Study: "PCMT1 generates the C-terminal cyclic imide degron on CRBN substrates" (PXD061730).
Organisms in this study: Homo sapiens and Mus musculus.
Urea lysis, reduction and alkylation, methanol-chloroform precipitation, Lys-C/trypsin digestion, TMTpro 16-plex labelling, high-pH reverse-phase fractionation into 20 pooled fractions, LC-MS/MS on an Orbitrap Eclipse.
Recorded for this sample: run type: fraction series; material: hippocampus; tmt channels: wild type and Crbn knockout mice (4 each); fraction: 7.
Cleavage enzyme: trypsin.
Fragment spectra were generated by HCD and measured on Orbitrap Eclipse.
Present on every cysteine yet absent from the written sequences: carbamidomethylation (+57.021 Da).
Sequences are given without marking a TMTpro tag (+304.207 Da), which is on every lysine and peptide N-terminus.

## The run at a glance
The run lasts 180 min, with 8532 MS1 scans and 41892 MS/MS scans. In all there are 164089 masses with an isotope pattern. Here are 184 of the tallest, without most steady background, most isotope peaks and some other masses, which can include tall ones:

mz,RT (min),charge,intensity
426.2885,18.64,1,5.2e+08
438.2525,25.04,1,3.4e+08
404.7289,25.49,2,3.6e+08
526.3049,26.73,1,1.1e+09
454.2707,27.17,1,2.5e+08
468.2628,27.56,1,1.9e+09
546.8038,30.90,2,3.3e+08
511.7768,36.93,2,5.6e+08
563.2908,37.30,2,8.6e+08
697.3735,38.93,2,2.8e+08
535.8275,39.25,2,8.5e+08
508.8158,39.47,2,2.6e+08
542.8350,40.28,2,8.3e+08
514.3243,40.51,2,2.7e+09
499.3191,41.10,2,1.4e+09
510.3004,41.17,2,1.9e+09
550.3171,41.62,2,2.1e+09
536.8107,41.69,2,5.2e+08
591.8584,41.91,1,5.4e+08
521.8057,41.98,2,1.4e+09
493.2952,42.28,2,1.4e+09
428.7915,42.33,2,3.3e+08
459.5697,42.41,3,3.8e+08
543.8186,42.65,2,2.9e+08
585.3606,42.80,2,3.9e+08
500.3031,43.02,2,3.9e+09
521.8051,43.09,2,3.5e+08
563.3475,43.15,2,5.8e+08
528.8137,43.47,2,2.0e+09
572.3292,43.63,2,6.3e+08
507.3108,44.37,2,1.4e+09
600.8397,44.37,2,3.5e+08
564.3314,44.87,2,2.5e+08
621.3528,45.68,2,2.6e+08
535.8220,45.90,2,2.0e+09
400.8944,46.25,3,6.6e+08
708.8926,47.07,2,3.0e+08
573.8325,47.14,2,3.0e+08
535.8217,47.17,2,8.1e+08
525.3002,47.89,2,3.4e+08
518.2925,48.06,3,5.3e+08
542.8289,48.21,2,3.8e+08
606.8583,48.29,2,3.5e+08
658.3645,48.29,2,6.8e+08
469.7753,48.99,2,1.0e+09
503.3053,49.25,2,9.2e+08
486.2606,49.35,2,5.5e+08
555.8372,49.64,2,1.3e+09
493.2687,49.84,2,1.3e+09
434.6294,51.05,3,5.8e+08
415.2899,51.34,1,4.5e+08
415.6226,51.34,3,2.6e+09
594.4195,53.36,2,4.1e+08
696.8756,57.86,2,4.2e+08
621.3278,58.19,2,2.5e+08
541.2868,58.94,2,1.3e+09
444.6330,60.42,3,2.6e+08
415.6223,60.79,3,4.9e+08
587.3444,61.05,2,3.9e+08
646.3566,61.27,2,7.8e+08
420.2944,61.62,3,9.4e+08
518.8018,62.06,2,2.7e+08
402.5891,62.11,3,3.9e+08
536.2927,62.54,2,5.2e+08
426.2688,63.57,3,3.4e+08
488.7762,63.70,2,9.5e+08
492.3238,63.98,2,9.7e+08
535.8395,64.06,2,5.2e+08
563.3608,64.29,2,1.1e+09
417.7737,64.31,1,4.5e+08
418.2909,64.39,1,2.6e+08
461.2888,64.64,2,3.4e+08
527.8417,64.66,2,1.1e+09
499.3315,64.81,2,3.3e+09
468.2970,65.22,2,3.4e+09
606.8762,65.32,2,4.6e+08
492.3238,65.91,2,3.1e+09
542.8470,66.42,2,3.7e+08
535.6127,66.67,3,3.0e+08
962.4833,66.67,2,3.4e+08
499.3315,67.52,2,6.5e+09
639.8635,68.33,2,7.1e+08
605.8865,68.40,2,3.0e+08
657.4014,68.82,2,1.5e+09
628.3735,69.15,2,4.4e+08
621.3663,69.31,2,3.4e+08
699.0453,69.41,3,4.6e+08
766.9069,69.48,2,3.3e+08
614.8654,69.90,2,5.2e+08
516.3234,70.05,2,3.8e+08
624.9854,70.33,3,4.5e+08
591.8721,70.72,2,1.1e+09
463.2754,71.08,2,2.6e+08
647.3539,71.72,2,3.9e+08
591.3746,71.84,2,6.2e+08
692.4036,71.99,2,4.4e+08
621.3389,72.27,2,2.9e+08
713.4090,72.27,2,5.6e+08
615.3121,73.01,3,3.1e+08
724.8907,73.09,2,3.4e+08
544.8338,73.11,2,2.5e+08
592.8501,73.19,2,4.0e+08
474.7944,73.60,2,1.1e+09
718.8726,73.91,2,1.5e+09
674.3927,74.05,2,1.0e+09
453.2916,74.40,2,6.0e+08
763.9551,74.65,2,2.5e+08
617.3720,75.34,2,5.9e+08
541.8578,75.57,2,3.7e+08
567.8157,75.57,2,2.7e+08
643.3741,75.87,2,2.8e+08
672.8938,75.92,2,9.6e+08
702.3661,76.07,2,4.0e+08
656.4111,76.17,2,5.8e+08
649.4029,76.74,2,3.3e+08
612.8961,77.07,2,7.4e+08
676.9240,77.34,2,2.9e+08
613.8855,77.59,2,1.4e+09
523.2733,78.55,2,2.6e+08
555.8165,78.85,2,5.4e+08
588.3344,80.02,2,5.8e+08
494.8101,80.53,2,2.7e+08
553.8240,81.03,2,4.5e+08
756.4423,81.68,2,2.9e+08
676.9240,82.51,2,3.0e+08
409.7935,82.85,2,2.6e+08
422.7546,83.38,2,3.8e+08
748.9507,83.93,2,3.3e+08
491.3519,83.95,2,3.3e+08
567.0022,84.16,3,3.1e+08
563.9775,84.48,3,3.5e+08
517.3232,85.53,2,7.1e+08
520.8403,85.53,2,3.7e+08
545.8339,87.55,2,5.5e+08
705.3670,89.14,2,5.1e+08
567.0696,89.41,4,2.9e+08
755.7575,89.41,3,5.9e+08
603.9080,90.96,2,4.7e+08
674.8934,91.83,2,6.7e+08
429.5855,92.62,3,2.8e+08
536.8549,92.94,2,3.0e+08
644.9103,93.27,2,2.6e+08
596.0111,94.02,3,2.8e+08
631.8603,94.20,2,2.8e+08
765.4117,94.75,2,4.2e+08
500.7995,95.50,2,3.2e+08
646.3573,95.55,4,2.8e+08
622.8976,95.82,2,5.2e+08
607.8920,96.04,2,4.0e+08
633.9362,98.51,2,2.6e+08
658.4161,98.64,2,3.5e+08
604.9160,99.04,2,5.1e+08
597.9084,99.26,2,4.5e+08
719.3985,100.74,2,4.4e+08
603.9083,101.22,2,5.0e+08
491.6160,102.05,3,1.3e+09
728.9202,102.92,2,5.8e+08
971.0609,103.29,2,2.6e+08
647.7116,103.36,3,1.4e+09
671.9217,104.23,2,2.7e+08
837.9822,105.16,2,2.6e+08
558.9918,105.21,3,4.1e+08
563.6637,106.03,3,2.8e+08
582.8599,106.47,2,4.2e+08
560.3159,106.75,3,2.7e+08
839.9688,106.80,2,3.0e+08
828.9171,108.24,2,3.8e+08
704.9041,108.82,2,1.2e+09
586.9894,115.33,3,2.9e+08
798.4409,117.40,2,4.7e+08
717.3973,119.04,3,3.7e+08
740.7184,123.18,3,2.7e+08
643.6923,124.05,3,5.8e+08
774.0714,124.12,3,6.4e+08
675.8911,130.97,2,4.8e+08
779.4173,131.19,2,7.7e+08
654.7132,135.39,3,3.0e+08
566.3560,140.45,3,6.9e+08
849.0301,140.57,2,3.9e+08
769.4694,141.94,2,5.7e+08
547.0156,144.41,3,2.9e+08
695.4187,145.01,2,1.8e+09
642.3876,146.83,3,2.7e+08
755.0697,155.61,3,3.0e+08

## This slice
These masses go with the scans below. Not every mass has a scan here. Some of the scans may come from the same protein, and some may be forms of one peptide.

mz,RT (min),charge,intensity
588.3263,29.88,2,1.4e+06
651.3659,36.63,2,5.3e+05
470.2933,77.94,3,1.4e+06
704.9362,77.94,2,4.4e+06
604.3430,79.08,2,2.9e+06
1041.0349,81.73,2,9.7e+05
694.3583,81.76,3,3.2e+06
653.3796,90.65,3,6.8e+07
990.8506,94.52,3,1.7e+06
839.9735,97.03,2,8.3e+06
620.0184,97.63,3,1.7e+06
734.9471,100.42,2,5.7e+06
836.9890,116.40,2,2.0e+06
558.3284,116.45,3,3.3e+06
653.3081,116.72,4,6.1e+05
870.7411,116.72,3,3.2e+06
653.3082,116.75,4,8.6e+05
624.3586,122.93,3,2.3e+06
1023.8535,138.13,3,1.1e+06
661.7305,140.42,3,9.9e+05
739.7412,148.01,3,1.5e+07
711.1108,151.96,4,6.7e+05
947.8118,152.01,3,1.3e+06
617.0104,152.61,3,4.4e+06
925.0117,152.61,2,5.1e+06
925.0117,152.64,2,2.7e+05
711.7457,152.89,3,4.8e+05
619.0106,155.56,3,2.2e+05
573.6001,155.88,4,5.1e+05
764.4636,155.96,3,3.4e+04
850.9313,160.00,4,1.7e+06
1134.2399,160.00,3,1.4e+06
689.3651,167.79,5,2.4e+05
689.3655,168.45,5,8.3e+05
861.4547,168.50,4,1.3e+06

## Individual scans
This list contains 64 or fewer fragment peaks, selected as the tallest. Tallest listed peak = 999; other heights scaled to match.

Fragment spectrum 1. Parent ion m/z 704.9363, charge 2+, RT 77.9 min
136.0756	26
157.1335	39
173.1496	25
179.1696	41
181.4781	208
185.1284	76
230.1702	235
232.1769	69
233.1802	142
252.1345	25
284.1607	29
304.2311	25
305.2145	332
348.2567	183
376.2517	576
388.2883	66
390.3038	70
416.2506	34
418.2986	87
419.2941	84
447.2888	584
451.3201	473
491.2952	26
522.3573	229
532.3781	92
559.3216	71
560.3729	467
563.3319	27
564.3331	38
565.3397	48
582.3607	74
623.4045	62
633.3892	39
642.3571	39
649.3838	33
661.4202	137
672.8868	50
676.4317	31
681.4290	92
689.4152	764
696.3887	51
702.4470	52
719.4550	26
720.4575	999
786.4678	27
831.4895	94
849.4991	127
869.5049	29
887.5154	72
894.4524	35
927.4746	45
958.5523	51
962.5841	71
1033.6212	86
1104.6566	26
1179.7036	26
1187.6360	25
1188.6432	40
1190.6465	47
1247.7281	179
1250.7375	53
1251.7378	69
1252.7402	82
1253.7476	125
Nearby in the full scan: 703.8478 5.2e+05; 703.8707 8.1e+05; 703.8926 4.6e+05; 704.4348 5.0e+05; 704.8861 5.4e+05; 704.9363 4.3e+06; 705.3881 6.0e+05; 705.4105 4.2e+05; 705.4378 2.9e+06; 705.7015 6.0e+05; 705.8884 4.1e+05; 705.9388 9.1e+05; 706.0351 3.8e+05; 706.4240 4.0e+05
Peak annotations:
int. AL-CO 157.13
int. AL 185.13
whole tag 305.21
a1 348.26
b1 376.25
y5-H2O 2+ 416.25
a2 419.29
b2 447.29
y1 451.32
y2 522.36
a3 532.38
b3 560.37
y3 623.40
a4 661.42
b4 689.42
y4-H2O 702.45
y4 720.46
b5 786.47
y5-H2O 831.49
y5 849.50
b6-H2O 869.50
b6 887.52
b7 958.55
y6 962.58
y7 1033.62
Candidates, best first:
#1 AALEPTAK (very high, 99%)
Source protein: Nuclear receptor coactivator 7 (Ncoa7, Q6DFV7)

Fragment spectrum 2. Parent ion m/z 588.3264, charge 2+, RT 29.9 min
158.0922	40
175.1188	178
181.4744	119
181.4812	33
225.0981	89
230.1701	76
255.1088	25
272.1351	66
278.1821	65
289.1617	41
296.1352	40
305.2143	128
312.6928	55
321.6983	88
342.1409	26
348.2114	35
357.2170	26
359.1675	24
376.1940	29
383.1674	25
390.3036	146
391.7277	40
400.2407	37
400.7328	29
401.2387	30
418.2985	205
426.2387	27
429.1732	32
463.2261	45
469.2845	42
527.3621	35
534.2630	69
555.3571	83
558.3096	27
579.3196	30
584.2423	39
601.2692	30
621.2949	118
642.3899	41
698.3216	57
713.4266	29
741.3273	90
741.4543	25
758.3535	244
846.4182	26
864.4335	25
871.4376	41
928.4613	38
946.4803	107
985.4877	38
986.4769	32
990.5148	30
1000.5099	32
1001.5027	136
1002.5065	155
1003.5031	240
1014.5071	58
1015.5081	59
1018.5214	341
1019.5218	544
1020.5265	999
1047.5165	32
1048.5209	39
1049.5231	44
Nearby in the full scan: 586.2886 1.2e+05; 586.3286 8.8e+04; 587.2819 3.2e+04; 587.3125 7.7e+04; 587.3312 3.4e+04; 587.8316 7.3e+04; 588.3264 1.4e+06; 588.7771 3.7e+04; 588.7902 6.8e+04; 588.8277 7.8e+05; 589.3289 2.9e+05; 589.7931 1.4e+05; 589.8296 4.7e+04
Peak annotations:
y1-NH3 158.09
y1 175.12
y2-NH3 272.14
y2 289.16
int. HSA 296.14
whole tag 305.21
b4-H2O 2+ 348.21
b4 2+ 357.22
y3-NH3 359.17
y3 376.19
int. HSAS 383.17
a1 390.30
b5-H2O 2+ 391.73
b5 2+ 400.73
b1 418.30
y4 463.23
a2 527.36
y5 534.26
b2 555.36
precursor-H2O 2+ 579.32
y6 621.29
b3 642.39
b4 713.43
y7-NH3 741.33
y7 758.35
Candidates, best first:
#1 IHSASSNR (very high, 99%)
Source protein: Adenylate kinase isoenzyme 5 (Ak5, Q920P5)

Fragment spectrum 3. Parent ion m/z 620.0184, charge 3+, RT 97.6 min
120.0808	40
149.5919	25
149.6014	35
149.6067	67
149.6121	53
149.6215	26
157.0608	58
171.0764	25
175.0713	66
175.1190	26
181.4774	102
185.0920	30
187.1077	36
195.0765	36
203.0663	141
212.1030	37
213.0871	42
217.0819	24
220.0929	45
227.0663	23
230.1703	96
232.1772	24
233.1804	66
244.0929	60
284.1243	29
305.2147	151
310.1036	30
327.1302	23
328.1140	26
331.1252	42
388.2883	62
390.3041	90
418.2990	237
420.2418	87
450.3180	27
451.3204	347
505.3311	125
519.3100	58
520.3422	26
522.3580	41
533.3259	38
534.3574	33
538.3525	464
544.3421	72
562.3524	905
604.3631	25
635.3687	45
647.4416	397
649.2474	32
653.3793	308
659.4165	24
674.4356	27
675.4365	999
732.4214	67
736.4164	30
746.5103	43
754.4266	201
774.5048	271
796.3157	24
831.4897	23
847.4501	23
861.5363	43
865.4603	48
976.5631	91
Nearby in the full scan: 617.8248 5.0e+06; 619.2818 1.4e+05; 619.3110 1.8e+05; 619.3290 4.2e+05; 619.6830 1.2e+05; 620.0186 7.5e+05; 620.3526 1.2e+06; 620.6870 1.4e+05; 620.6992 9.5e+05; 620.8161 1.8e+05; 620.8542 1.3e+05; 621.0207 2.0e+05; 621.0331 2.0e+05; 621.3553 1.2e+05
Peak annotations:
int. SD-CO 175.07
int. VS 187.11
int. SD 203.07
int. TN(+0.98) 217.08
int. DQ 244.09
whole tag 305.21
int. SDQ 331.13
a1 390.30
b1 418.30
y1 451.32
b2 505.33
y2-H2O 520.34
a3 534.36
y2 538.35
b3-H2O 544.34
b3 562.35
y3-H2O 635.37
a4 647.44
y3 653.38
b4 675.44
y4-H2O 736.42
a5 746.51
y4 754.43
b5 774.50
b6 861.54
y5-NH3 865.46
b7 976.56
Candidates, best first:
#1 LSGIVSDQTN(+0.98)SK (very high, 99%)
Source protein: DmX-like protein 2 (Dmxl2, Q8BPN8)

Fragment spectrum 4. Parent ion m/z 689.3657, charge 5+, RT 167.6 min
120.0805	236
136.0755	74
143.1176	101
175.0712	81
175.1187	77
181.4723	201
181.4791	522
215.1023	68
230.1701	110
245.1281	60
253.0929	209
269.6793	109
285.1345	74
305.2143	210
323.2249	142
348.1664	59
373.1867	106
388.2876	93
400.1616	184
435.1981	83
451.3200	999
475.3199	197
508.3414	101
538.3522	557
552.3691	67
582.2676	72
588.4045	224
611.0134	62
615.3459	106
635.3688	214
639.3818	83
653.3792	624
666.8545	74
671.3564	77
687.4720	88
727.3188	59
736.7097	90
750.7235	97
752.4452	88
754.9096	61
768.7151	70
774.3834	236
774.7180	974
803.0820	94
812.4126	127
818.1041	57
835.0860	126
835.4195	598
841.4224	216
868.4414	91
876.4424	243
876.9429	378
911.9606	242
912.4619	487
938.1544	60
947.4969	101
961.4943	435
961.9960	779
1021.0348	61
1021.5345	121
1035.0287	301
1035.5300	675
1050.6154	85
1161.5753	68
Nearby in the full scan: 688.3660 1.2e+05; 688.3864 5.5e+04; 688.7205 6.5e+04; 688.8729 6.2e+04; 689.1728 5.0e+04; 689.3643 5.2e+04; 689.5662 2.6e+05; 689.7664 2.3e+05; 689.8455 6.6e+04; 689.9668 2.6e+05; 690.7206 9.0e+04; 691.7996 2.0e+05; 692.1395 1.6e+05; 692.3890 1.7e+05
Peak annotations:
immonium F 120.08
int. VD 215.10
int. HD 253.09
y2 2+ 269.68
int. FH 285.13
whole tag 305.21
int. FHD 400.16
y1 451.32
b2 475.32
y2 538.35
b3 588.40
y3-H2O 635.37
y3 653.38
b4 687.47
y4 752.45
b18 3+ 774.38
y18 3+ 774.72
b13 2+ 876.44
b13 2+ M+1 876.94
b14 2+ 911.96
b14 2+ M+1 912.46
b15 2+ 961.49
b15 2+ M+1 962.00
b16 2+ 1035.03
b16 2+ M+1 1035.53
b7 1050.62
y18 2+ 1161.58
Candidates, best first:
#1 GLIVTFDADRDEDAVFHDISVAVDSK (very high, 99%)
Source protein: Adenylate kinase isoenzyme 5 (Ak5, Q920P5)

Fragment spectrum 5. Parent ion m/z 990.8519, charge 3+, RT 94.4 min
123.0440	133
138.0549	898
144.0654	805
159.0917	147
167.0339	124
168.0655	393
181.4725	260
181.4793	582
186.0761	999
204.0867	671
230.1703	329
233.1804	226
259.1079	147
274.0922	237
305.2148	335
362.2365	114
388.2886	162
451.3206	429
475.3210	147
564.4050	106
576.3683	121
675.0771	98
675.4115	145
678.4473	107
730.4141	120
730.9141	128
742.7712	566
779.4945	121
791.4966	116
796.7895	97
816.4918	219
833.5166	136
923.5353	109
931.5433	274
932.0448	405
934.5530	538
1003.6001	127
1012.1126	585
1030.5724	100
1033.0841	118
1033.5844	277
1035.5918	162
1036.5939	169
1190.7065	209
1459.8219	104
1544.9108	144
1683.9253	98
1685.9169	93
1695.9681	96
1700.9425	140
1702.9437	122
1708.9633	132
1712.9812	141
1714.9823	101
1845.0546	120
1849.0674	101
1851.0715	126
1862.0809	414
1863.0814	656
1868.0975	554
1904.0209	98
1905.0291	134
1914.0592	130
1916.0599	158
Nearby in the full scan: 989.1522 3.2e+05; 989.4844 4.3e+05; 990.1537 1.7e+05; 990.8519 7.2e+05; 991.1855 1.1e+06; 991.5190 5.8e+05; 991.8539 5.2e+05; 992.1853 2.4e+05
Peak annotations:
ox HexNAc fragment 138.05
ox HexNAc fragment 144.07
ox HexNAc-2H2O 168.07
ox HexNAc-H2O 186.08
ox HexNAc 204.09
ox NeuAc-H2O 274.09
whole tag 305.21
b1 362.24
y1 451.32
b2 475.32
y2 564.41
b3 576.37
Y0 3+ 675.08
Y0 3+ M+1 675.41
y3 678.45
b12 2+ 730.41
b12 2+ M+1 730.91
Y1 3+ 742.77
y4 779.49
b5-NH3 816.49
b5 833.52
Y0 2+ 1012.11
y9 1190.71
b12 1459.82
Candidates, best first:
#1 GLTTRPGSGLTNIK, carrying O-linked sugar of composition HexNAc1Hex1NeuAc2 (+947.323 Da) at an undetermined site (high, 90%)
Source protein: Amyloid-beta precursor protein (App, P12023)

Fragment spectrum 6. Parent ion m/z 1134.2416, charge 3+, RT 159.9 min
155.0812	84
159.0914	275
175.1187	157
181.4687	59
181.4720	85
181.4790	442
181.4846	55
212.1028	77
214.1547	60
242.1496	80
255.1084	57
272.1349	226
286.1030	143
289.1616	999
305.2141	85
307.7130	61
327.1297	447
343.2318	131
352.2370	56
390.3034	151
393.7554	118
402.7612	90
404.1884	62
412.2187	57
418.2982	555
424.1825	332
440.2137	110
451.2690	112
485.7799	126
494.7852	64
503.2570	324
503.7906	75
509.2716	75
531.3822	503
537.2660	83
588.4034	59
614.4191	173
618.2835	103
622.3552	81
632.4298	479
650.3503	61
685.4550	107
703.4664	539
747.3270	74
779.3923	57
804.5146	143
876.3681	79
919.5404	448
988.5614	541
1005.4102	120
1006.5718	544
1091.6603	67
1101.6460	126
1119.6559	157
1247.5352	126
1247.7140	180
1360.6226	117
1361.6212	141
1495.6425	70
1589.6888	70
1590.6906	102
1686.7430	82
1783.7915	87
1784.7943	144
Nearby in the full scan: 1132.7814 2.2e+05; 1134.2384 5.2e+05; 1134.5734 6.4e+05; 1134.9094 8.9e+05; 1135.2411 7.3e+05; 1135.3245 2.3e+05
Peak annotations:
int. PG 155.08
immonium W 159.09
y1 175.12
int. PGG 212.10
int. IQ-CO 214.15
int. IQ 242.15
y2-NH3 272.13
y2 289.16
whole tag 305.21
int. PGGD 327.13
a1 390.30
y3 404.19
b1 418.30
int. PPGGD 424.18
int. PGGDI 440.21
y4 503.26
b2 531.38
int. PPGGDI 537.27
b3-H2O 614.42
y5 618.28
b3 632.43
b4-H2O 685.46
b4 703.47
y6 747.33
b5 804.51
y7 876.37
b6 919.54
b7-H2O 988.56
y8 1005.41
b7 1006.57
a8 1091.66
b8-H2O 1101.65
b8 1119.66
y10 1247.54
b9 1247.71
y11 1360.62
y11 M+1 1361.62
y14 1589.69
y14 M+1 1590.69
y15 1686.74
y16 1783.79
y16 M+1 1784.79
Candidates, best first:
#1 LLTATDSIQLWAPPGGDILEEEEDVDNR (very high, 99%)
Source protein: DmX-like protein 2 (Dmxl2, Q8BPN8)

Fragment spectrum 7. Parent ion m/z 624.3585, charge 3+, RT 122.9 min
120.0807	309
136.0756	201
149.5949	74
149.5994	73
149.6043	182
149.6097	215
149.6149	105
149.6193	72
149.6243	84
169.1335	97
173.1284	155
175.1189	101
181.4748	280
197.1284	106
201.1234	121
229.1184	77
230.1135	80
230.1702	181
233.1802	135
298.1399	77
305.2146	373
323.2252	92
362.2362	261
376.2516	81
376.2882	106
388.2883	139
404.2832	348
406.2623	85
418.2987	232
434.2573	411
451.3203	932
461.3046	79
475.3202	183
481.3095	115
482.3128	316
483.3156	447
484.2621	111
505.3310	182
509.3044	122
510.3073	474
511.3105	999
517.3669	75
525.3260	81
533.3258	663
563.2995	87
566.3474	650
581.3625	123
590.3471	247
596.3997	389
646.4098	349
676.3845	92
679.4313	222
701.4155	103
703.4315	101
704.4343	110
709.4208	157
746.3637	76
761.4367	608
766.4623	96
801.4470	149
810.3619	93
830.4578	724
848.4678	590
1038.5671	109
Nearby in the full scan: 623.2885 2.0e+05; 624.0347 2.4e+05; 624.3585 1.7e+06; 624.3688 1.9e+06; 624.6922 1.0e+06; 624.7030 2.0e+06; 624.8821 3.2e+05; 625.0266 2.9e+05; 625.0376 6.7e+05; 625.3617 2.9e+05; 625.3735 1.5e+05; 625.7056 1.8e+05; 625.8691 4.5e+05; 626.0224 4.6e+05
Peak annotations:
whole tag 305.21
a1 406.26
b1 434.26
y1 451.32
a2 505.33
b2 533.33
y2 566.35
b3 646.41
y3 679.43
b4 761.44
y4 766.46
b5-H2O 830.46
b5 848.47
Candidates, best first:
#1 EVLDSLGSSLDK (very high, 99%)
Source protein: Nuclear receptor coactivator 7 (Ncoa7, Q6DFV7)

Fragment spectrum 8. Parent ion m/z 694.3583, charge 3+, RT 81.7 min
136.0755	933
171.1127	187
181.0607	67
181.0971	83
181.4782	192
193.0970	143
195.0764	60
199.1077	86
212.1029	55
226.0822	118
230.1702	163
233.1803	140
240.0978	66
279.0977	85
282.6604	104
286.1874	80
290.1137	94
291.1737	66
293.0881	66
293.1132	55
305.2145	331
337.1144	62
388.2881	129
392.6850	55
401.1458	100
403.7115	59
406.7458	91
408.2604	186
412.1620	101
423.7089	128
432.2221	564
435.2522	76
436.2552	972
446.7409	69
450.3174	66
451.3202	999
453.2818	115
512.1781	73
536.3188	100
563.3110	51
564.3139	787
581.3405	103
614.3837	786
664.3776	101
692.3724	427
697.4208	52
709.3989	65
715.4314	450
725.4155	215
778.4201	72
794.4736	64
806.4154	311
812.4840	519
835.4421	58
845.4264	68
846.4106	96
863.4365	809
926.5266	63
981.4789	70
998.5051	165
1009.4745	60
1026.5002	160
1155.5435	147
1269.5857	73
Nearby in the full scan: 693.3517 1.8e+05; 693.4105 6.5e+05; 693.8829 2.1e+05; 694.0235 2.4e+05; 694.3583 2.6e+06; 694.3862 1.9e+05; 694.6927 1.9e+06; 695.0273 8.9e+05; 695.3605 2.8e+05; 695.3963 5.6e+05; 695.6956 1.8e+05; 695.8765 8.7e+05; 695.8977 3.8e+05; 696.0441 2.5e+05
Peak annotations:
immonium Y 136.08
int. PT-CO 171.11
int. PT-H2O 181.10
int. PT 199.11
int. NP 212.10
int. YE 293.11
whole tag 305.21
y4 2+ 406.75
a1 408.26
b1 436.26
y1 451.32
a2 536.32
b2 564.31
y2 614.38
a3 664.38
b3 692.37
y3-H2O 697.42
y3 715.43
a4 778.42
y4-H2O 794.47
b4 806.42
y4 812.48
a5 835.44
b5-H2O 845.43
b5-NH3 846.41
b5 863.44
y5 926.53
a6 998.51
b6-NH3 1009.47
b6 1026.50
b7 1155.54
b8 1269.59
Candidates, best first:
#1 MQQNGYENPTYK (very high, 99%)
Source protein: Amyloid-beta precursor protein (App, P12023)

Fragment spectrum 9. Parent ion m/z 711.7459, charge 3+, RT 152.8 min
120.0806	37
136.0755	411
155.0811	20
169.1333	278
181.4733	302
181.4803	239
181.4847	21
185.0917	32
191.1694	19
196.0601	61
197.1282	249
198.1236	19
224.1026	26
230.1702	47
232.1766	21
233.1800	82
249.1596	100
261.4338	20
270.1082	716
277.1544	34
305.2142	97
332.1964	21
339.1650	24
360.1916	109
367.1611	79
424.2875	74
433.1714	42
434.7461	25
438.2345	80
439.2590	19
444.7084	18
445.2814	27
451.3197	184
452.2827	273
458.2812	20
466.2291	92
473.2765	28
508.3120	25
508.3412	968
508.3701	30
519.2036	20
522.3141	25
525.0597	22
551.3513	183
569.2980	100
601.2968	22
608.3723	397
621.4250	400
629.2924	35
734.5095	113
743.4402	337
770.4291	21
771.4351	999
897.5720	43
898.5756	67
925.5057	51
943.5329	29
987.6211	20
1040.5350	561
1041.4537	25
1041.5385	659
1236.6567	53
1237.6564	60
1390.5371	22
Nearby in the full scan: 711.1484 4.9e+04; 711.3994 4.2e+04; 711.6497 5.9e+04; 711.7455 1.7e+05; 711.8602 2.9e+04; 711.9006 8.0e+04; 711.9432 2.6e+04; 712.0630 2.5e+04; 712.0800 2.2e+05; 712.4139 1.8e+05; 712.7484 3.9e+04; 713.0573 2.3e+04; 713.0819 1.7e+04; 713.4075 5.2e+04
Peak annotations:
immonium F 120.08
immonium Y 136.08
int. PG 155.08
int. PV-CO 169.13
int. PV 197.13
int. YL-CO 249.16
int. PGD 270.11
int. YL 277.15
whole tag 305.21
int. PVY 360.19
int. PGDP 367.16
a1 424.29
int. YPGD 433.17
y1 451.32
b1 452.28
int. PGDPV 466.23
int. PVYL 473.28
y2 508.34
b2 551.35
b3 608.37
y3 621.43
int. PGDPVY 629.29
y4 734.51
a4 743.44
b4 771.44
y5 897.57
b6 925.51
b7 1040.54
b7 M+1 1041.54
b9 1236.66
b9 M+1 1237.66
Candidates, best first:
#1 FVGYPGDPVYLLGK (very high, 99%)
Source protein: Anoctamin-6 (Ano6, Q6P9J9)

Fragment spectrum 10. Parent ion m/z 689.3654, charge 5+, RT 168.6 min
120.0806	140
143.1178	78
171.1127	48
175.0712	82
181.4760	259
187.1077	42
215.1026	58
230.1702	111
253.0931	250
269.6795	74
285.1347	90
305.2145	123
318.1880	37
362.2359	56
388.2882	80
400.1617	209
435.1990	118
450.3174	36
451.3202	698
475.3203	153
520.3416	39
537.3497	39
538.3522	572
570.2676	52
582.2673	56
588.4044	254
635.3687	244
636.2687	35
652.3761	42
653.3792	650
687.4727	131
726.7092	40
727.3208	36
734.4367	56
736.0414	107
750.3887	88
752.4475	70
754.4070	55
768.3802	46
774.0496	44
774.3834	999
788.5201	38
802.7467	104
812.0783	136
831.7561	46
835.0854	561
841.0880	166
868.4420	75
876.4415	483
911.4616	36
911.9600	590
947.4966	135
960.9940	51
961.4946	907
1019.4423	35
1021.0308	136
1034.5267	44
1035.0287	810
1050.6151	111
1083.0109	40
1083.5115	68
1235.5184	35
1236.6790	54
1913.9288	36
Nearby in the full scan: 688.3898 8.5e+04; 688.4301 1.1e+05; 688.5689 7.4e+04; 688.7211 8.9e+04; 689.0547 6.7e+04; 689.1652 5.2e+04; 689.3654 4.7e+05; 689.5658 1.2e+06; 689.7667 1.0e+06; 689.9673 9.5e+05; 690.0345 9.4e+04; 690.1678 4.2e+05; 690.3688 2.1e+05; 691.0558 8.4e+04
The same precursor as scan 4. The peaks in common include scan 4's b15 2+, b16 2+, b18 3+, y1, y2, y2 2+, y3 and y4.
Peak annotations:
immonium F 120.08
int. AV-CO 143.12
int. AV 171.11
int. SV 187.11
int. VD 215.10
int. HD 253.09
y2 2+ 269.68
int. FH 285.13
whole tag 305.21
y3-H2O 2+ 318.19
b1 362.24
int. FHD 400.16
y1 451.32
b2 475.32
y2-H2O 520.34
y2 538.35
b3 588.40
y3-H2O 635.37
y3 653.38
b4 687.47
y4-H2O 734.44
b17 3+ 736.04
y4 752.45
b11 2+ 754.41
b18 3+ 774.38
b5 788.52
b19 3+ 812.08
b20 3+ 841.09
b13 2+ 876.44
b14 2+ 911.96
b15 2+ 961.49
b16 2+ 1035.03
b7 1050.62
b9 1236.68
Candidates, best first:
#1 GLIVTFDADRDEDAVFHDISVAVDSK (very high, 99%)
Source protein: Adenylate kinase isoenzyme 5 (Ak5, Q920P5)

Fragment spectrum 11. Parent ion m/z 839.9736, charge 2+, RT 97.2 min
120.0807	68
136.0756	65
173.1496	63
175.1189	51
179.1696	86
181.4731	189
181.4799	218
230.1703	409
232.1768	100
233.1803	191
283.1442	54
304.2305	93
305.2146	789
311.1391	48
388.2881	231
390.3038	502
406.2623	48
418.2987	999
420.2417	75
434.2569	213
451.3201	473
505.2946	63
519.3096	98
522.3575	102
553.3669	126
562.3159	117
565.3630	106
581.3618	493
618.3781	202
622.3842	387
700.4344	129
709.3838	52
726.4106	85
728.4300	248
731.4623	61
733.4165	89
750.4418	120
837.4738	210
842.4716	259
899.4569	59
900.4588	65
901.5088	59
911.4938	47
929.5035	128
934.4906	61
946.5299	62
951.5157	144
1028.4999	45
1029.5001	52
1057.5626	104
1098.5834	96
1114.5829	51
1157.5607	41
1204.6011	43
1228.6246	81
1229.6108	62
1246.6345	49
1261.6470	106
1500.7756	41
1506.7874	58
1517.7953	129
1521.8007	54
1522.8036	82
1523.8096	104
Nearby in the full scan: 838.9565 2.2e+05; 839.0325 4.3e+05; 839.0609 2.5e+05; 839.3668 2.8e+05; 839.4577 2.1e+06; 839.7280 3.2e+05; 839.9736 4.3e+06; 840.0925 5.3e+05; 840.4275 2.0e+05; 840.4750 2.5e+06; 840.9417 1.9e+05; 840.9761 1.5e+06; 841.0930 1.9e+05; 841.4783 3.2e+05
Peak annotations:
immonium F 120.08
immonium Y 136.08
int. YF-CO 283.14
whole tag 305.21
int. YF 311.14
a1 390.30
b1 418.30
y1 451.32
a2 553.37
y2 565.36
b2 581.36
y3 622.38
a3 700.43
b3 728.43
y4-NH3 733.42
y4 750.44
y5 837.47
b4 842.47
a5 901.51
b5-H2O 911.49
b5 929.50
y6-NH3 934.49
y6 951.52
b6 1057.56
y7 1098.58
b7 1114.58
b8 1228.62
y8 1261.65
Candidates, best first:
#1 LYFNSQGNK (very high, 99%)
Source protein: DmX-like protein 2 (Dmxl2, Q8BPN8)

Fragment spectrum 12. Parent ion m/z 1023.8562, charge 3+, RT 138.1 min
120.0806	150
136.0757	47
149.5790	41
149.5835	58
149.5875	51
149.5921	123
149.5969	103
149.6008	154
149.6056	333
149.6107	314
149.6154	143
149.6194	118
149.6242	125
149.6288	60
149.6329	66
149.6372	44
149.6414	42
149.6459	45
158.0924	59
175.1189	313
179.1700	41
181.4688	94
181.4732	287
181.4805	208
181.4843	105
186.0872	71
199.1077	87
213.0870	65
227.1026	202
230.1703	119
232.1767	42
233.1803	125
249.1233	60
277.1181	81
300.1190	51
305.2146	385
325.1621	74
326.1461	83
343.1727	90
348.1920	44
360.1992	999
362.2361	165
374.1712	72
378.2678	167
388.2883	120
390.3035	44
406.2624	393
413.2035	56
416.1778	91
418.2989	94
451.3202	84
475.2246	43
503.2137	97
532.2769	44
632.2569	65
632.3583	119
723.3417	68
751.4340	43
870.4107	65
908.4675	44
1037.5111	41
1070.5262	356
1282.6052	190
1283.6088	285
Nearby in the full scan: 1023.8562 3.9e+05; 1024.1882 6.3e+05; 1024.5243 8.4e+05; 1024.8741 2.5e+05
Peak annotations:
immonium F 120.08
y1-NH3 158.09
y1 175.12
int. PDS 300.12
whole tag 305.21
y3-NH3 343.17
int. SLF 348.19
y3 360.20
int. PEF 374.17
a1 378.27
b1 406.26
int. PDSL 413.20
y4 475.22
int. PEFE 503.21
int. PEFEE 632.26
b3 632.36
y6 723.34
y7 870.41
b5 908.47
b6 1037.51
y9 1070.53
y11 1282.61
y11 M+1 1283.61
Candidates, best first:
#1 TPEFEEFNGKPDSLFFTDGQR (very high, 99%)
Source protein: Anoctamin-6 (Ano6, Q6P9J9)

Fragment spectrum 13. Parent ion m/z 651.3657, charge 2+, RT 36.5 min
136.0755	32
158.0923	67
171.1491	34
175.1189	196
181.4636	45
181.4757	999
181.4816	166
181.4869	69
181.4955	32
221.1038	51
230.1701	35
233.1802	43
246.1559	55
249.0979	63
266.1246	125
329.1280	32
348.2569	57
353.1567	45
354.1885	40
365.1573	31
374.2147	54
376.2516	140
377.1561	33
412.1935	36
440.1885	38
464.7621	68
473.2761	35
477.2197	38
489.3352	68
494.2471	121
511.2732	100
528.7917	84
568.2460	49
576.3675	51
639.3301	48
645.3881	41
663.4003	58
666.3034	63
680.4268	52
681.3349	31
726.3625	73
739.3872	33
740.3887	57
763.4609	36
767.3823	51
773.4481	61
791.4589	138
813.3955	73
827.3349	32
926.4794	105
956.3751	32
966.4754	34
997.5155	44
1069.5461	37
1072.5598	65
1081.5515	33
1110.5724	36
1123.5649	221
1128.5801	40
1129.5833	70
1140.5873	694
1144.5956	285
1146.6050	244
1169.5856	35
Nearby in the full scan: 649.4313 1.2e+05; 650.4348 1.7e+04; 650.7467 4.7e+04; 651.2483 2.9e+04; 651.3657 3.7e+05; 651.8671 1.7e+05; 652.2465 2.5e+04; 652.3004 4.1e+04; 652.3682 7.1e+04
Peak annotations:
y1-NH3 158.09
y1 175.12
y2 246.16
a1 348.26
int. SQH 353.16
y3 374.21
b1 376.25
int. SSQH 440.19
b6 2+ 464.76
b2 489.34
y4-NH3 494.25
y4 511.27
b7 2+ 528.79
b3 576.37
y5 639.33
b4-H2O 645.39
b4 663.40
y6 726.36
a5 763.46
b5-H2O 773.45
b5 791.46
y7 813.40
y8 926.48
Candidates, best first:
#1 ALSSQHQAR (very high, 99%)
Source protein: Endoplasmic reticulum chaperone BiP (Hspa5, P20029)

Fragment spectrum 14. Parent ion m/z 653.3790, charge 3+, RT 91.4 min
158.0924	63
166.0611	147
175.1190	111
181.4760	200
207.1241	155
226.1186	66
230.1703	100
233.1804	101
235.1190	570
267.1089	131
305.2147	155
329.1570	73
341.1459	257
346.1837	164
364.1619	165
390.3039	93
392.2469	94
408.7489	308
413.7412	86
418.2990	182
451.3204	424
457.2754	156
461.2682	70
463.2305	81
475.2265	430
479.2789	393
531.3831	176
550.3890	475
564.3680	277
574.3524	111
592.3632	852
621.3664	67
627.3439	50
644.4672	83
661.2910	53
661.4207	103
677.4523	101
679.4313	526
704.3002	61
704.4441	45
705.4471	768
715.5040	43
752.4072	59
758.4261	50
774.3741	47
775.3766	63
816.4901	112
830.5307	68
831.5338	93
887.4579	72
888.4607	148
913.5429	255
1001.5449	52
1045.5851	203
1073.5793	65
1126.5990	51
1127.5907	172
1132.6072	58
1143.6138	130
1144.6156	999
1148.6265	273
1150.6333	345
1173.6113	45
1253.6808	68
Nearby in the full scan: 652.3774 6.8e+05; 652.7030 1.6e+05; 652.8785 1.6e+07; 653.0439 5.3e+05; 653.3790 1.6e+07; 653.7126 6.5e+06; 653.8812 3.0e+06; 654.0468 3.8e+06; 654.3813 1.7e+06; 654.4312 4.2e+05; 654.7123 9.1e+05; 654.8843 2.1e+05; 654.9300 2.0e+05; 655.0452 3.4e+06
Peak annotations:
int. PH-CO 207.12
int. PQ 226.12
int. PH 235.12
int. HE 267.11
whole tag 305.21
int. PQD 341.15
int. PHE 364.16
b1 392.25
y4 2+ 408.75
y1 451.32
y5 2+ 457.28
b2-H2O 461.27
int. PHEV 463.23
b2 479.28
y2 550.39
a3 564.37
b3-H2O 574.35
b3 592.36
y8 2+ 627.34
y3-H2O 661.42
a4 677.45
y3 679.43
int. PQDPHE 704.30
b4 705.45
y4 816.49
y5 913.54
b7 1045.59
y8 1253.68
Candidates, best first:
#1 SSIIPQDPHEVK (very high, 99%)
Source protein: DmX-like protein 2 (Dmxl2, Q8BPN8)
Looks chimeric with: LLLADENGR [z=2] - y1 175.12, y3 346.18, y4 475.23, b2 531.38, b3 644.47, y6 661.29, b4 715.50, y7 774.37, b5 830.53, y8 887.46

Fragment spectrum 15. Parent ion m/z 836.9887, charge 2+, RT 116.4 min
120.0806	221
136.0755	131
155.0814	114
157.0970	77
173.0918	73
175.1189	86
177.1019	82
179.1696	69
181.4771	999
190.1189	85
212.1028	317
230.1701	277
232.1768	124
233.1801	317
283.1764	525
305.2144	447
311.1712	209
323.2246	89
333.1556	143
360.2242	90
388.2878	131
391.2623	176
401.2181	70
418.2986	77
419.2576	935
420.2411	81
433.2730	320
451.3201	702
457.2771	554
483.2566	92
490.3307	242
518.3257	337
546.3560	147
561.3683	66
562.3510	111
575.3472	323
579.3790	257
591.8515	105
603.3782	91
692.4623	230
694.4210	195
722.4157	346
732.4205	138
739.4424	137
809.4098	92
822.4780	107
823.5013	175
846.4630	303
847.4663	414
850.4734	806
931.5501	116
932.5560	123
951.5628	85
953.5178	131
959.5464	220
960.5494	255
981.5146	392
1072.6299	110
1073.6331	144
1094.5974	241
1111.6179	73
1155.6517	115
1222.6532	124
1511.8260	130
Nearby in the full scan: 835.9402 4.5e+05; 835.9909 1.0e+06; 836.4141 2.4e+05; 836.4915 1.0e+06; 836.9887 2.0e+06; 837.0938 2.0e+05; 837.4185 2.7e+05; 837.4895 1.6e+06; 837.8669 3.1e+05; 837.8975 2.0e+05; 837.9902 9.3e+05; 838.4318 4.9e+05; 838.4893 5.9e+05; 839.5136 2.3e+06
Peak annotations:
immonium F 120.08
int. VG 157.10
whole tag 305.21
int. GFQ 333.16
a1 391.26
b1 419.26
y1 451.32
a2 490.33
b2 518.33
y2-H2O 561.37
y2-NH3 562.35
b3 575.35
y2 579.38
y3 692.46
a4 694.42
b4 722.42
a5 822.48
y4 823.50
b5 850.47
y5 951.56
a6 953.52
b6 981.51
b7 1094.60
y7 1155.65
b8 1222.65
Candidates, best first:
#1 NVGFQMLQK (very high, 99%)
Source protein: SURP and G-patch domain-containing protein 2 (Sugp2, Q8CH09)

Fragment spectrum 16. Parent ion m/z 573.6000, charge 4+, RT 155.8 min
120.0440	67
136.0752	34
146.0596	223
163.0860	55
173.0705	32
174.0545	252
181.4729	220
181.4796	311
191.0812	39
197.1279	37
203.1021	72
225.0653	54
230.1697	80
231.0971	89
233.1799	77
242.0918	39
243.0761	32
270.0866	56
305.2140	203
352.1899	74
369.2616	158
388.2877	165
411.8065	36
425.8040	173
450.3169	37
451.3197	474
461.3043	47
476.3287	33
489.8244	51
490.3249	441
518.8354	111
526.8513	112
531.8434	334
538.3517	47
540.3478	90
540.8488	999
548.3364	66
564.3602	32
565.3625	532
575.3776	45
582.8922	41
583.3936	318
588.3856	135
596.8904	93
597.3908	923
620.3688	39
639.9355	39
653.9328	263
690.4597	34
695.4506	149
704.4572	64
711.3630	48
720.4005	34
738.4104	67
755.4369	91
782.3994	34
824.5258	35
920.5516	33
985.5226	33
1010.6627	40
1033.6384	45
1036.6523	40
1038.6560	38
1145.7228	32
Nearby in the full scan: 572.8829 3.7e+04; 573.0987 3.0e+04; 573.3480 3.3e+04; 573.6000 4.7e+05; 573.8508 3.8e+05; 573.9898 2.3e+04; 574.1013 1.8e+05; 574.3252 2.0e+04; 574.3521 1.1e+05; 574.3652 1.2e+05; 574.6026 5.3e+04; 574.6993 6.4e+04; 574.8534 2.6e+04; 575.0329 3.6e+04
Peak annotations:
int. ET-CO 203.10
int. ET 231.10
whole tag 305.21
b1 2+ 369.26
b2 2+ 425.80
y1 451.32
b3 2+ 490.32
b4-H2O 2+ 531.84
b4 2+ 540.85
y2-NH3 548.34
y2 565.36
b5-H2O 2+ 588.39
b5 2+ 597.39
b6 2+ 653.93
b7-H2O 2+ 695.45
b7 2+ 704.46
y3-NH3 738.41
y3 755.44
y5 985.52
Candidates, best first:
#1 KIETLLTEW(+3.99)NK (high, 90%)
Source protein: DmX-like protein 2 (Dmxl2, Q8BPN8)

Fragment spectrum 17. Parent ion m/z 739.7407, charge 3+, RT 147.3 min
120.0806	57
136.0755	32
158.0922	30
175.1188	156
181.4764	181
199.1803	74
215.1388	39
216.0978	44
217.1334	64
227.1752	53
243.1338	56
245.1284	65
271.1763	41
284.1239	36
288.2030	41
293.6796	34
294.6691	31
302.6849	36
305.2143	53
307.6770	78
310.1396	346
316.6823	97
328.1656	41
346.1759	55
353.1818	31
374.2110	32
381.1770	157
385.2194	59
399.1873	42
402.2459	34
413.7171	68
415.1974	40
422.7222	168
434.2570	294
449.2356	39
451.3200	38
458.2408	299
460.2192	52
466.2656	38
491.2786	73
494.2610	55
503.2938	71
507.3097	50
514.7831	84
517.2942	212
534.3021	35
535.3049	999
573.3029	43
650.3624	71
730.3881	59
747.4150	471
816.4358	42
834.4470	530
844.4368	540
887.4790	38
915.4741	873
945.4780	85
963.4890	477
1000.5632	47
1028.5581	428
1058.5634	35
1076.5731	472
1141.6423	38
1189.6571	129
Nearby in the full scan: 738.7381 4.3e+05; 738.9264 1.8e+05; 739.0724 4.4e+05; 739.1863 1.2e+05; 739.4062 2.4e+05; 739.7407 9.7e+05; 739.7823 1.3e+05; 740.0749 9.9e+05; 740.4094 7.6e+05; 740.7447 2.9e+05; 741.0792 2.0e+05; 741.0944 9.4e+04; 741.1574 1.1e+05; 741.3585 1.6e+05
Peak annotations:
immonium F 120.08
y1-NH3 158.09
y1 175.12
int. LI-CO 199.18
int. LE-CO 215.14
int. TN 216.10
int. PF-CO 217.13
int. LI 227.18
int. LE 243.13
int. PF 245.13
y2-NH3 271.18
int. PDA 284.12
y2 288.20
whole tag 305.21
int. PPD 310.14
y5-H2O 2+ 316.68
int. PFT-H2O 328.17
int. PFT 346.18
y6 2+ 374.21
int. PPDA 381.18
y3-NH3 385.22
y3 402.25
b1 434.26
int. PFTN 460.22
int. PPDAL 494.26
y4 503.29
a2 507.31
b2-H2O 517.29
b2 535.30
int. PFTNI 573.30
y5 650.36
y6-NH3 730.39
y6 747.42
y7-H2O 816.44
y7 834.45
b5 844.44
a6 887.48
b6 915.47
y8-H2O 945.48
y8 963.49
a7 1000.56
b7 1028.56
y9-H2O 1058.56
y9 1076.57
b8 1141.64
y10 1189.66
Candidates, best first:
#1 ETPPDALILESPFTNIR (very high, 99%)
Source protein: Lysophosphatidylserine lipase ABHD12 (Abhd12, Q99LR1)

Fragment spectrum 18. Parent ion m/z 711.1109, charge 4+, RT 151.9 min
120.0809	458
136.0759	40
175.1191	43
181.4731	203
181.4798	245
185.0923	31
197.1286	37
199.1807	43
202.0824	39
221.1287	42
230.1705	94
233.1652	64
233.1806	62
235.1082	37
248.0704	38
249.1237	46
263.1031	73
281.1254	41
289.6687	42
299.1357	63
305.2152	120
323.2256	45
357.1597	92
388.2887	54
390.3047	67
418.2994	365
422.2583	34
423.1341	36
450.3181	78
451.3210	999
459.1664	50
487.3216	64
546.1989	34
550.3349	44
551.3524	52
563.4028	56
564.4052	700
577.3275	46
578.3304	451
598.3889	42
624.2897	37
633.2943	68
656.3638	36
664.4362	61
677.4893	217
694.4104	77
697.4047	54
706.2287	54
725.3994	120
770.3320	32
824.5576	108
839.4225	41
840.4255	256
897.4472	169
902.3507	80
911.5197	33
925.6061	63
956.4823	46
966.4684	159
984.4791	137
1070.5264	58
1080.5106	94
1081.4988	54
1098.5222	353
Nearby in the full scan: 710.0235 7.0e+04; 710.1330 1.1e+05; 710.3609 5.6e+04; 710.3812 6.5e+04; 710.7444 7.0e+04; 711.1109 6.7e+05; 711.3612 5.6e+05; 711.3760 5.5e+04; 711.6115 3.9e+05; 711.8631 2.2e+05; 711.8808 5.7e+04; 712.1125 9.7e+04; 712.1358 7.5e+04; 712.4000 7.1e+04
Peak annotations:
immonium F 120.08
int. PS 185.09
int. SN 202.08
int. TF-CO 221.13
int. FD-CO 235.11
int. CS 248.07
int. TF 249.12
int. FD 263.10
int. SNP-H2O 281.13
int. SNP 299.14
whole tag 305.22
a1 390.30
b1 418.30
int. CFD 423.13
y1 451.32
int. PSNC 459.17
int. PSNCS 546.20
a2 550.33
y2 564.41
b2 578.33
y3 677.49
a3 697.40
int. PSNCSC 706.23
b3 725.40
y4 824.56
b4 840.43
b5 897.45
y5 925.61
a6 956.48
b6-H2O 966.47
b6 984.48
a7 1070.53
b7-H2O 1080.51
b7-NH3 1081.50
b7 1098.52
Candidates, best first:
#1 LCFDGSNPSNCSCLTFLIK (very high, 99%)
Source protein: Guanylate cyclase soluble subunit alpha-2 (Gucy1a2, F8VQK3)

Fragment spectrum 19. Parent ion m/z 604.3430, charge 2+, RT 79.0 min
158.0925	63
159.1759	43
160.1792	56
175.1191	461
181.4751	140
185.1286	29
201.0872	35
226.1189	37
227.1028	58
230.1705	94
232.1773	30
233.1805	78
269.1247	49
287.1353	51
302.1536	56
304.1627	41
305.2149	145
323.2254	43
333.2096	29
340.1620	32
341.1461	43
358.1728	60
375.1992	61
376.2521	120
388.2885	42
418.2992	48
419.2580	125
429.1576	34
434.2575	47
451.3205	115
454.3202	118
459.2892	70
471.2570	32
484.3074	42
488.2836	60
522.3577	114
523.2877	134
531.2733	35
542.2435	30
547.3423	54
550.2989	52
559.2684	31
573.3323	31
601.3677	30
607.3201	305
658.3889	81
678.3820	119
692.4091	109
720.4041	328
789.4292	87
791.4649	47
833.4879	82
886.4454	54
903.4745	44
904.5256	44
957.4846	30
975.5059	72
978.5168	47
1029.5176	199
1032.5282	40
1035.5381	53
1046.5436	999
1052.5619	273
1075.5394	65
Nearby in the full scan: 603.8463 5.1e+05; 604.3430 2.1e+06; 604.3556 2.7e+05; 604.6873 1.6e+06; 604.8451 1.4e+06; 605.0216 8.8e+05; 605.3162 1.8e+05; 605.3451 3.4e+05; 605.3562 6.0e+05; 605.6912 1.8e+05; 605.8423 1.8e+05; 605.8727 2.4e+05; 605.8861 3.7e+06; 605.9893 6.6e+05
Peak annotations:
y1-NH3 158.09
y1 175.12
y2-NH3 287.14
int. MGI 302.15
y2 304.16
whole tag 305.21
y3-NH3 358.17
y3 375.20
b1 419.26
y4-NH3 471.26
y4 488.28
b2 550.30
y5 601.37
b3 607.32
y6 658.39
a4 692.41
b4 720.40
y7 789.43
b5 833.49
b6 904.53
Candidates, best first:
#1 NMGIIAER (very high, 99%)
Source protein: Anoctamin-6 (Ano6, Q6P9J9)

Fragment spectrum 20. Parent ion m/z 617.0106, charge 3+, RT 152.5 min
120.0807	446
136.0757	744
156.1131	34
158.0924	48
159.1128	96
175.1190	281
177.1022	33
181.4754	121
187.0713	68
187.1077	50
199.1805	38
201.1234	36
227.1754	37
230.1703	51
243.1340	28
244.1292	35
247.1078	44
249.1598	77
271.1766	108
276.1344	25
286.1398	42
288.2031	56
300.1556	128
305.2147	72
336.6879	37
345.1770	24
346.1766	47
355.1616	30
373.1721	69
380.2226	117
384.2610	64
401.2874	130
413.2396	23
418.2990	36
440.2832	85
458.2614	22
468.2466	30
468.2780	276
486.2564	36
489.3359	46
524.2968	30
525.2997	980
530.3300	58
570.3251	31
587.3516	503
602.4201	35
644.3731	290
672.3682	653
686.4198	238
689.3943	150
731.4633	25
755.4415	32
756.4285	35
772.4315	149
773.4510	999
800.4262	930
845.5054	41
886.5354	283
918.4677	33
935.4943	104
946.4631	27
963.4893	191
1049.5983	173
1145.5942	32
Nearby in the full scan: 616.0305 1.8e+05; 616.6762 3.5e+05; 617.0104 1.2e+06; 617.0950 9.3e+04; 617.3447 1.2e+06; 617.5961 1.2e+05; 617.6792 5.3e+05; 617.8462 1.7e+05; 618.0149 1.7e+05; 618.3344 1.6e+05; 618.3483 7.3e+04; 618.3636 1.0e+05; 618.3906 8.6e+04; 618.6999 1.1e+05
Peak annotations:
immonium F 120.08
immonium Y 136.08
y1-NH3 158.09
int. SV-CO 159.11
y1 175.12
int. GE 187.07
int. SV 187.11
int. LL-CO 199.18
int. IS 201.12
int. LL 227.18
int. EL 243.13
int. SVG 244.13
y2-NH3 271.18
int. FQ 276.13
int. VGE 286.14
y2 288.20
int. GEL 300.16
whole tag 305.21
int. SVGE 373.17
y3-NH3 384.26
y3 401.29
int. GELL 413.24
a1 440.28
b1 468.28
b2 525.30
y4 530.33
y5-NH3 570.33
y5 587.35
a3 644.37
b3 672.37
y6 686.42
y7-H2O 755.44
y7-NH3 756.43
a4 772.43
y7 773.45
b4 800.43
y8 886.54
a5 935.49
b5-NH3 946.46
b5 963.49
y9 1049.60
b7-H2O 1145.59
Candidates, best first:
#1 YGFQYISVGELLR (very high, 99%)
Source protein: Adenylate kinase isoenzyme 5 (Ak5, Q920P5)

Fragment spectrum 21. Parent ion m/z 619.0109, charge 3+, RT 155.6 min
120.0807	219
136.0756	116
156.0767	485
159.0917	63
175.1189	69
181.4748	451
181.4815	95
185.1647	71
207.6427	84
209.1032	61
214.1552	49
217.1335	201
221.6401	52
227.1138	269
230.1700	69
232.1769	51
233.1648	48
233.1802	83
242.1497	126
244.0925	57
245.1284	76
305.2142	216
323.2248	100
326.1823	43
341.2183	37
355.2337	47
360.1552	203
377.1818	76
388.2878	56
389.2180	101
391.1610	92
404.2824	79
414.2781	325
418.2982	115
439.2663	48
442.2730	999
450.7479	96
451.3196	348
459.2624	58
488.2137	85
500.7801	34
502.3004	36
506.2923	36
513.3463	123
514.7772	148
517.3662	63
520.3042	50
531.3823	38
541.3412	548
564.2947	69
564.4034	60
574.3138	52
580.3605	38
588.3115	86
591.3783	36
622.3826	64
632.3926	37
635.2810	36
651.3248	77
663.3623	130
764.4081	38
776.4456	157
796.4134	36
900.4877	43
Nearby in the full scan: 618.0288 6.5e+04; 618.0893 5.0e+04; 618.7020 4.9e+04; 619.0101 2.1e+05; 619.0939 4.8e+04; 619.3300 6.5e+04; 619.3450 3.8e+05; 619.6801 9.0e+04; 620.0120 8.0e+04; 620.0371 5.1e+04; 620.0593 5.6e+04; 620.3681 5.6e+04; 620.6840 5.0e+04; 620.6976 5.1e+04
Peak annotations:
immonium F 120.08
y1 156.08
y2-H2O 209.10
int. IQ-CO 214.16
int. PF-CO 217.13
b1 2+ 221.64
y2 227.11
int. IQ 242.15
int. DQ 244.09
int. PF 245.13
whole tag 305.21
y3 326.18
int. QLV 341.22
int. IQL 355.23
int. PFD 360.16
int. QFI 389.22
int. FDQ 391.16
a1 414.28
y4 439.27
b1 442.27
b5 2+ 450.75
int. PFDQ 488.21
int. FIQL 502.30
a2 513.35
b6 2+ 514.78
b2 541.34
b7 2+ 588.31
int. PFDQF 635.28
b5 900.49
Candidates, best first:
#1 HVPFDQFIQLVAH (very high, 99%)
Source protein: Bifunctional UDP-N-acetylglucosamine 2-epimerase/N-acetylmannosamine kinase (Gne, Q91WG8)

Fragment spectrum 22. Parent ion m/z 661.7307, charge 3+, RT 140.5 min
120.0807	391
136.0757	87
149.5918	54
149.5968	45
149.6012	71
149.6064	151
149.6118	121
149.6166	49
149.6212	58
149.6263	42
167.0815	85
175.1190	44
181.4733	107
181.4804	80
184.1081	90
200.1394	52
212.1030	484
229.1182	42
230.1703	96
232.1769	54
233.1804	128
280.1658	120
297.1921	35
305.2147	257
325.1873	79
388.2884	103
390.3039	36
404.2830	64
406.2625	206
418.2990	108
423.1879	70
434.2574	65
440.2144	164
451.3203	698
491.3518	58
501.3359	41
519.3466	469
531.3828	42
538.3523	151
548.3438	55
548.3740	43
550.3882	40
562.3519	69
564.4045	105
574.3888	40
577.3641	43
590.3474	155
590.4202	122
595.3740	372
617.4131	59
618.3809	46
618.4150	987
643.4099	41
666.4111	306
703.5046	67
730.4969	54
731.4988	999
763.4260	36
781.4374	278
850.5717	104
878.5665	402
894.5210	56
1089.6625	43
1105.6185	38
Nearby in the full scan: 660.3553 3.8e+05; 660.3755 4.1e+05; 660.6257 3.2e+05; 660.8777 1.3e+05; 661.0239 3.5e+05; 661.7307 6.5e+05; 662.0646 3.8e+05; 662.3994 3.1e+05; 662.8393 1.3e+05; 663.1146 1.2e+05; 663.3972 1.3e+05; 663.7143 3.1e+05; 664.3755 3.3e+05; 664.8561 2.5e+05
Peak annotations:
immonium F 120.08
int. PN-CO 184.11
int. PN 212.10
int. ID 229.12
whole tag 305.21
int. PNI 325.19
b1 406.26
int. PNID 440.21
y1 451.32
a2 491.35
b2-H2O 501.34
b2 519.35
y2 538.35
y3-H2O 577.36
a3 590.42
y3 595.37
b3 618.42
y4 666.41
a4 703.50
b4 731.50
y5-H2O 763.43
y5 781.44
a5 850.57
b5 878.57
y6 894.52
b7 1089.66
y8 1105.62
Candidates, best first:
#1 TLVLFPNIDAGSK (very high, 99%)
Source protein: Bifunctional UDP-N-acetylglucosamine 2-epimerase/N-acetylmannosamine kinase (Gne, Q91WG8)

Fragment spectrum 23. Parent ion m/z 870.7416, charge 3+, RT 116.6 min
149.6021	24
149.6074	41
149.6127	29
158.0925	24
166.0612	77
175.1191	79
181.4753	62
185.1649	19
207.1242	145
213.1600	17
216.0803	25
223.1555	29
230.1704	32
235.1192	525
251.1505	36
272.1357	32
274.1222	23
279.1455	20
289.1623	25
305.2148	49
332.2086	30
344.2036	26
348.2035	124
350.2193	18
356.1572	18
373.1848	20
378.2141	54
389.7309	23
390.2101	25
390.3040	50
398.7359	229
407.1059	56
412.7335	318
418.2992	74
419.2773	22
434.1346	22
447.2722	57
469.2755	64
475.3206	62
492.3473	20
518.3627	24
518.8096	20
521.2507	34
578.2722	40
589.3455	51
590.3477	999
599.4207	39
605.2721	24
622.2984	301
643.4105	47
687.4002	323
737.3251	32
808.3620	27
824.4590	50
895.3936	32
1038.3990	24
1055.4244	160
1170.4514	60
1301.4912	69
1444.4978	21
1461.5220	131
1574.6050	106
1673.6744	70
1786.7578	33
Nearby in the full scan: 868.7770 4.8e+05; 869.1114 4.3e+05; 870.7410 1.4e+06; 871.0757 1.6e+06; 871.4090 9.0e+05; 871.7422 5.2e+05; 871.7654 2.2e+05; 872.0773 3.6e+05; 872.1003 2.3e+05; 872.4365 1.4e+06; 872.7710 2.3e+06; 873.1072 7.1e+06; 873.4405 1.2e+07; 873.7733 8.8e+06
Peak annotations:
y1-NH3 158.09
y1 175.12
int. LV-CO 185.16
int. PH-CO 207.12
int. LV 213.16
int. HL-CO 223.16
int. PH 235.12
int. HL 251.15
y2-NH3 272.14
int. IC 274.12
y2 289.16
whole tag 305.21
int. PHL 348.20
int. HLV 350.22
y3-NH3 373.18
y3 390.21
a1 390.30
int. CMD 407.11
b5 2+ 412.73
b1 418.30
int. DCSA 434.13
int. PHLV 447.27
b6 2+ 469.28
b2 475.32
b7 2+ 518.81
y4 521.25
b3 590.35
y5-NH3 605.27
y5 622.30
b4 687.40
y6 737.33
y7 808.36
b5 824.46
y8 895.39
y9-NH3 1038.40
y9 1055.42
y10 1170.45
y11 1301.49
y12-NH3 1444.50
y12 1461.52
y13 1574.61
y14 1673.67
y15 1786.76
Candidates, best first:
#1 IGDPHLVICMDCSADTMTNR (very high, 99%)
Source protein: Adenylate kinase isoenzyme 5 (Ak5, Q920P5)

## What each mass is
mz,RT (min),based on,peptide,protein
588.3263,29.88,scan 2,IHSASSNR,Ak5
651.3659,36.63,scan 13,ALSSQHQAR,Hspa5
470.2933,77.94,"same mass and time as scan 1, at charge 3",AALEPTAK,Ncoa7
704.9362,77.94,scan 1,AALEPTAK,Ncoa7
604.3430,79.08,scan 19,NMGIIAER,Ano6
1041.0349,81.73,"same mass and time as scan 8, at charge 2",MQQNGYENPTYK,App
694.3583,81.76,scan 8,MQQNGYENPTYK,App
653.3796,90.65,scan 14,SSIIPQDPHEVK,Dmxl2
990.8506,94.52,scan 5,GLTTRPGSGLTNIK with O-linked sugar of composition HexNAc1Hex1NeuAc2 (+947.323 Da) (unlocalised),App
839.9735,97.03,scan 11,LYFNSQGNK,Dmxl2
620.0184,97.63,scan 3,LSGIVSDQTN(+0.98)SK,Dmxl2
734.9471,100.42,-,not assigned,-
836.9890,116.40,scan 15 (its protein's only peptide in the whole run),NVGFQMLQK,Sugp2 (rests on one peptide)
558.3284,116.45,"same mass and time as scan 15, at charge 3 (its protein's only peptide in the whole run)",NVGFQMLQK,Sugp2 (rests on one peptide)
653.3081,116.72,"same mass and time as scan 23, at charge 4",IGDPHLVICMDCSADTMTNR,Ak5
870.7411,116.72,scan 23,IGDPHLVICMDCSADTMTNR,Ak5
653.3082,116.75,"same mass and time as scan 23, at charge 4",IGDPHLVICMDCSADTMTNR,Ak5
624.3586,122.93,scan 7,EVLDSLGSSLDK,Ncoa7
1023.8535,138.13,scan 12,TPEFEEFNGKPDSLFFTDGQR,Ano6
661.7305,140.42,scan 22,TLVLFPNIDAGSK,Gne
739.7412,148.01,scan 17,ETPPDALILESPFTNIR,Abhd12
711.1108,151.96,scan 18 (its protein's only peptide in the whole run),LCFDGSNPSNCSCLTFLIK,Gucy1a2 (rests on one peptide)
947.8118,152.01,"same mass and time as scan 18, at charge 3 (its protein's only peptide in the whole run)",LCFDGSNPSNCSCLTFLIK,Gucy1a2 (rests on one peptide)
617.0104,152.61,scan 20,YGFQYISVGELLR,Ak5
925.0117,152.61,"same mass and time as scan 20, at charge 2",YGFQYISVGELLR,Ak5
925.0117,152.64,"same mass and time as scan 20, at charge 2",YGFQYISVGELLR,Ak5
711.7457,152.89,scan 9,FVGYPGDPVYLLGK,Ano6
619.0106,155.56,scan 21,HVPFDQFIQLVAH,Gne
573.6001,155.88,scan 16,KIETLLTEW(+3.99)NK,Dmxl2
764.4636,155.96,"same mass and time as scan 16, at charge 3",KIETLLTEW(+3.99)NK,Dmxl2
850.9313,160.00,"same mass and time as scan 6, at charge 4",LLTATDSIQLWAPPGGDILEEEEDVDNR,Dmxl2
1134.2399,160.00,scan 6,LLTATDSIQLWAPPGGDILEEEEDVDNR,Dmxl2
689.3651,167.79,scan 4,GLIVTFDADRDEDAVFHDISVAVDSK,Ak5
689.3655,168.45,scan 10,GLIVTFDADRDEDAVFHDISVAVDSK,Ak5
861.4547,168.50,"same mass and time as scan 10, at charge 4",GLIVTFDADRDEDAVFHDISVAVDSK,Ak5

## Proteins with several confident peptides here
- Scans 1 and 7: 2 peptides of Nuclear receptor coactivator 7 (Ncoa7, Q6DFV7). These scans cover residues 399-406 and 604-615 of its 943 residues.
- Scans 2, 4, 10, 20 and 23: 4 peptides of Adenylate kinase isoenzyme 5 (Ak5, Q920P5). These scans cover residues 156-168, 171-178, 293-318 and 477-496 of its 562 residues.
- Scans 3, 6, 11, 14 and 16: 5 peptides of DmX-like protein 2 (Dmxl2, Q8BPN8). These scans cover residues 125-152, 205-216, 494-504, 1198-1209 and 2808-2816 of its 3032 residues.
- Scans 5 and 8: 2 peptides of Amyloid-beta precursor protein (App, P12023). These scans cover residues 649-662 and 752-763 of its 770 residues.
- Scans 9, 12 and 19: 3 peptides of Anoctamin-6 (Ano6, Q6P9J9). These scans cover residues 49-69, 577-590 and 890-897 of its 911 residues.
- Scans 21 and 22: 2 peptides of Bifunctional UDP-N-acetylglucosamine 2-epimerase/N-acetylmannosamine kinase (Gne, Q91WG8). These scans cover residues 247-259 and 281-293 of its 722 residues.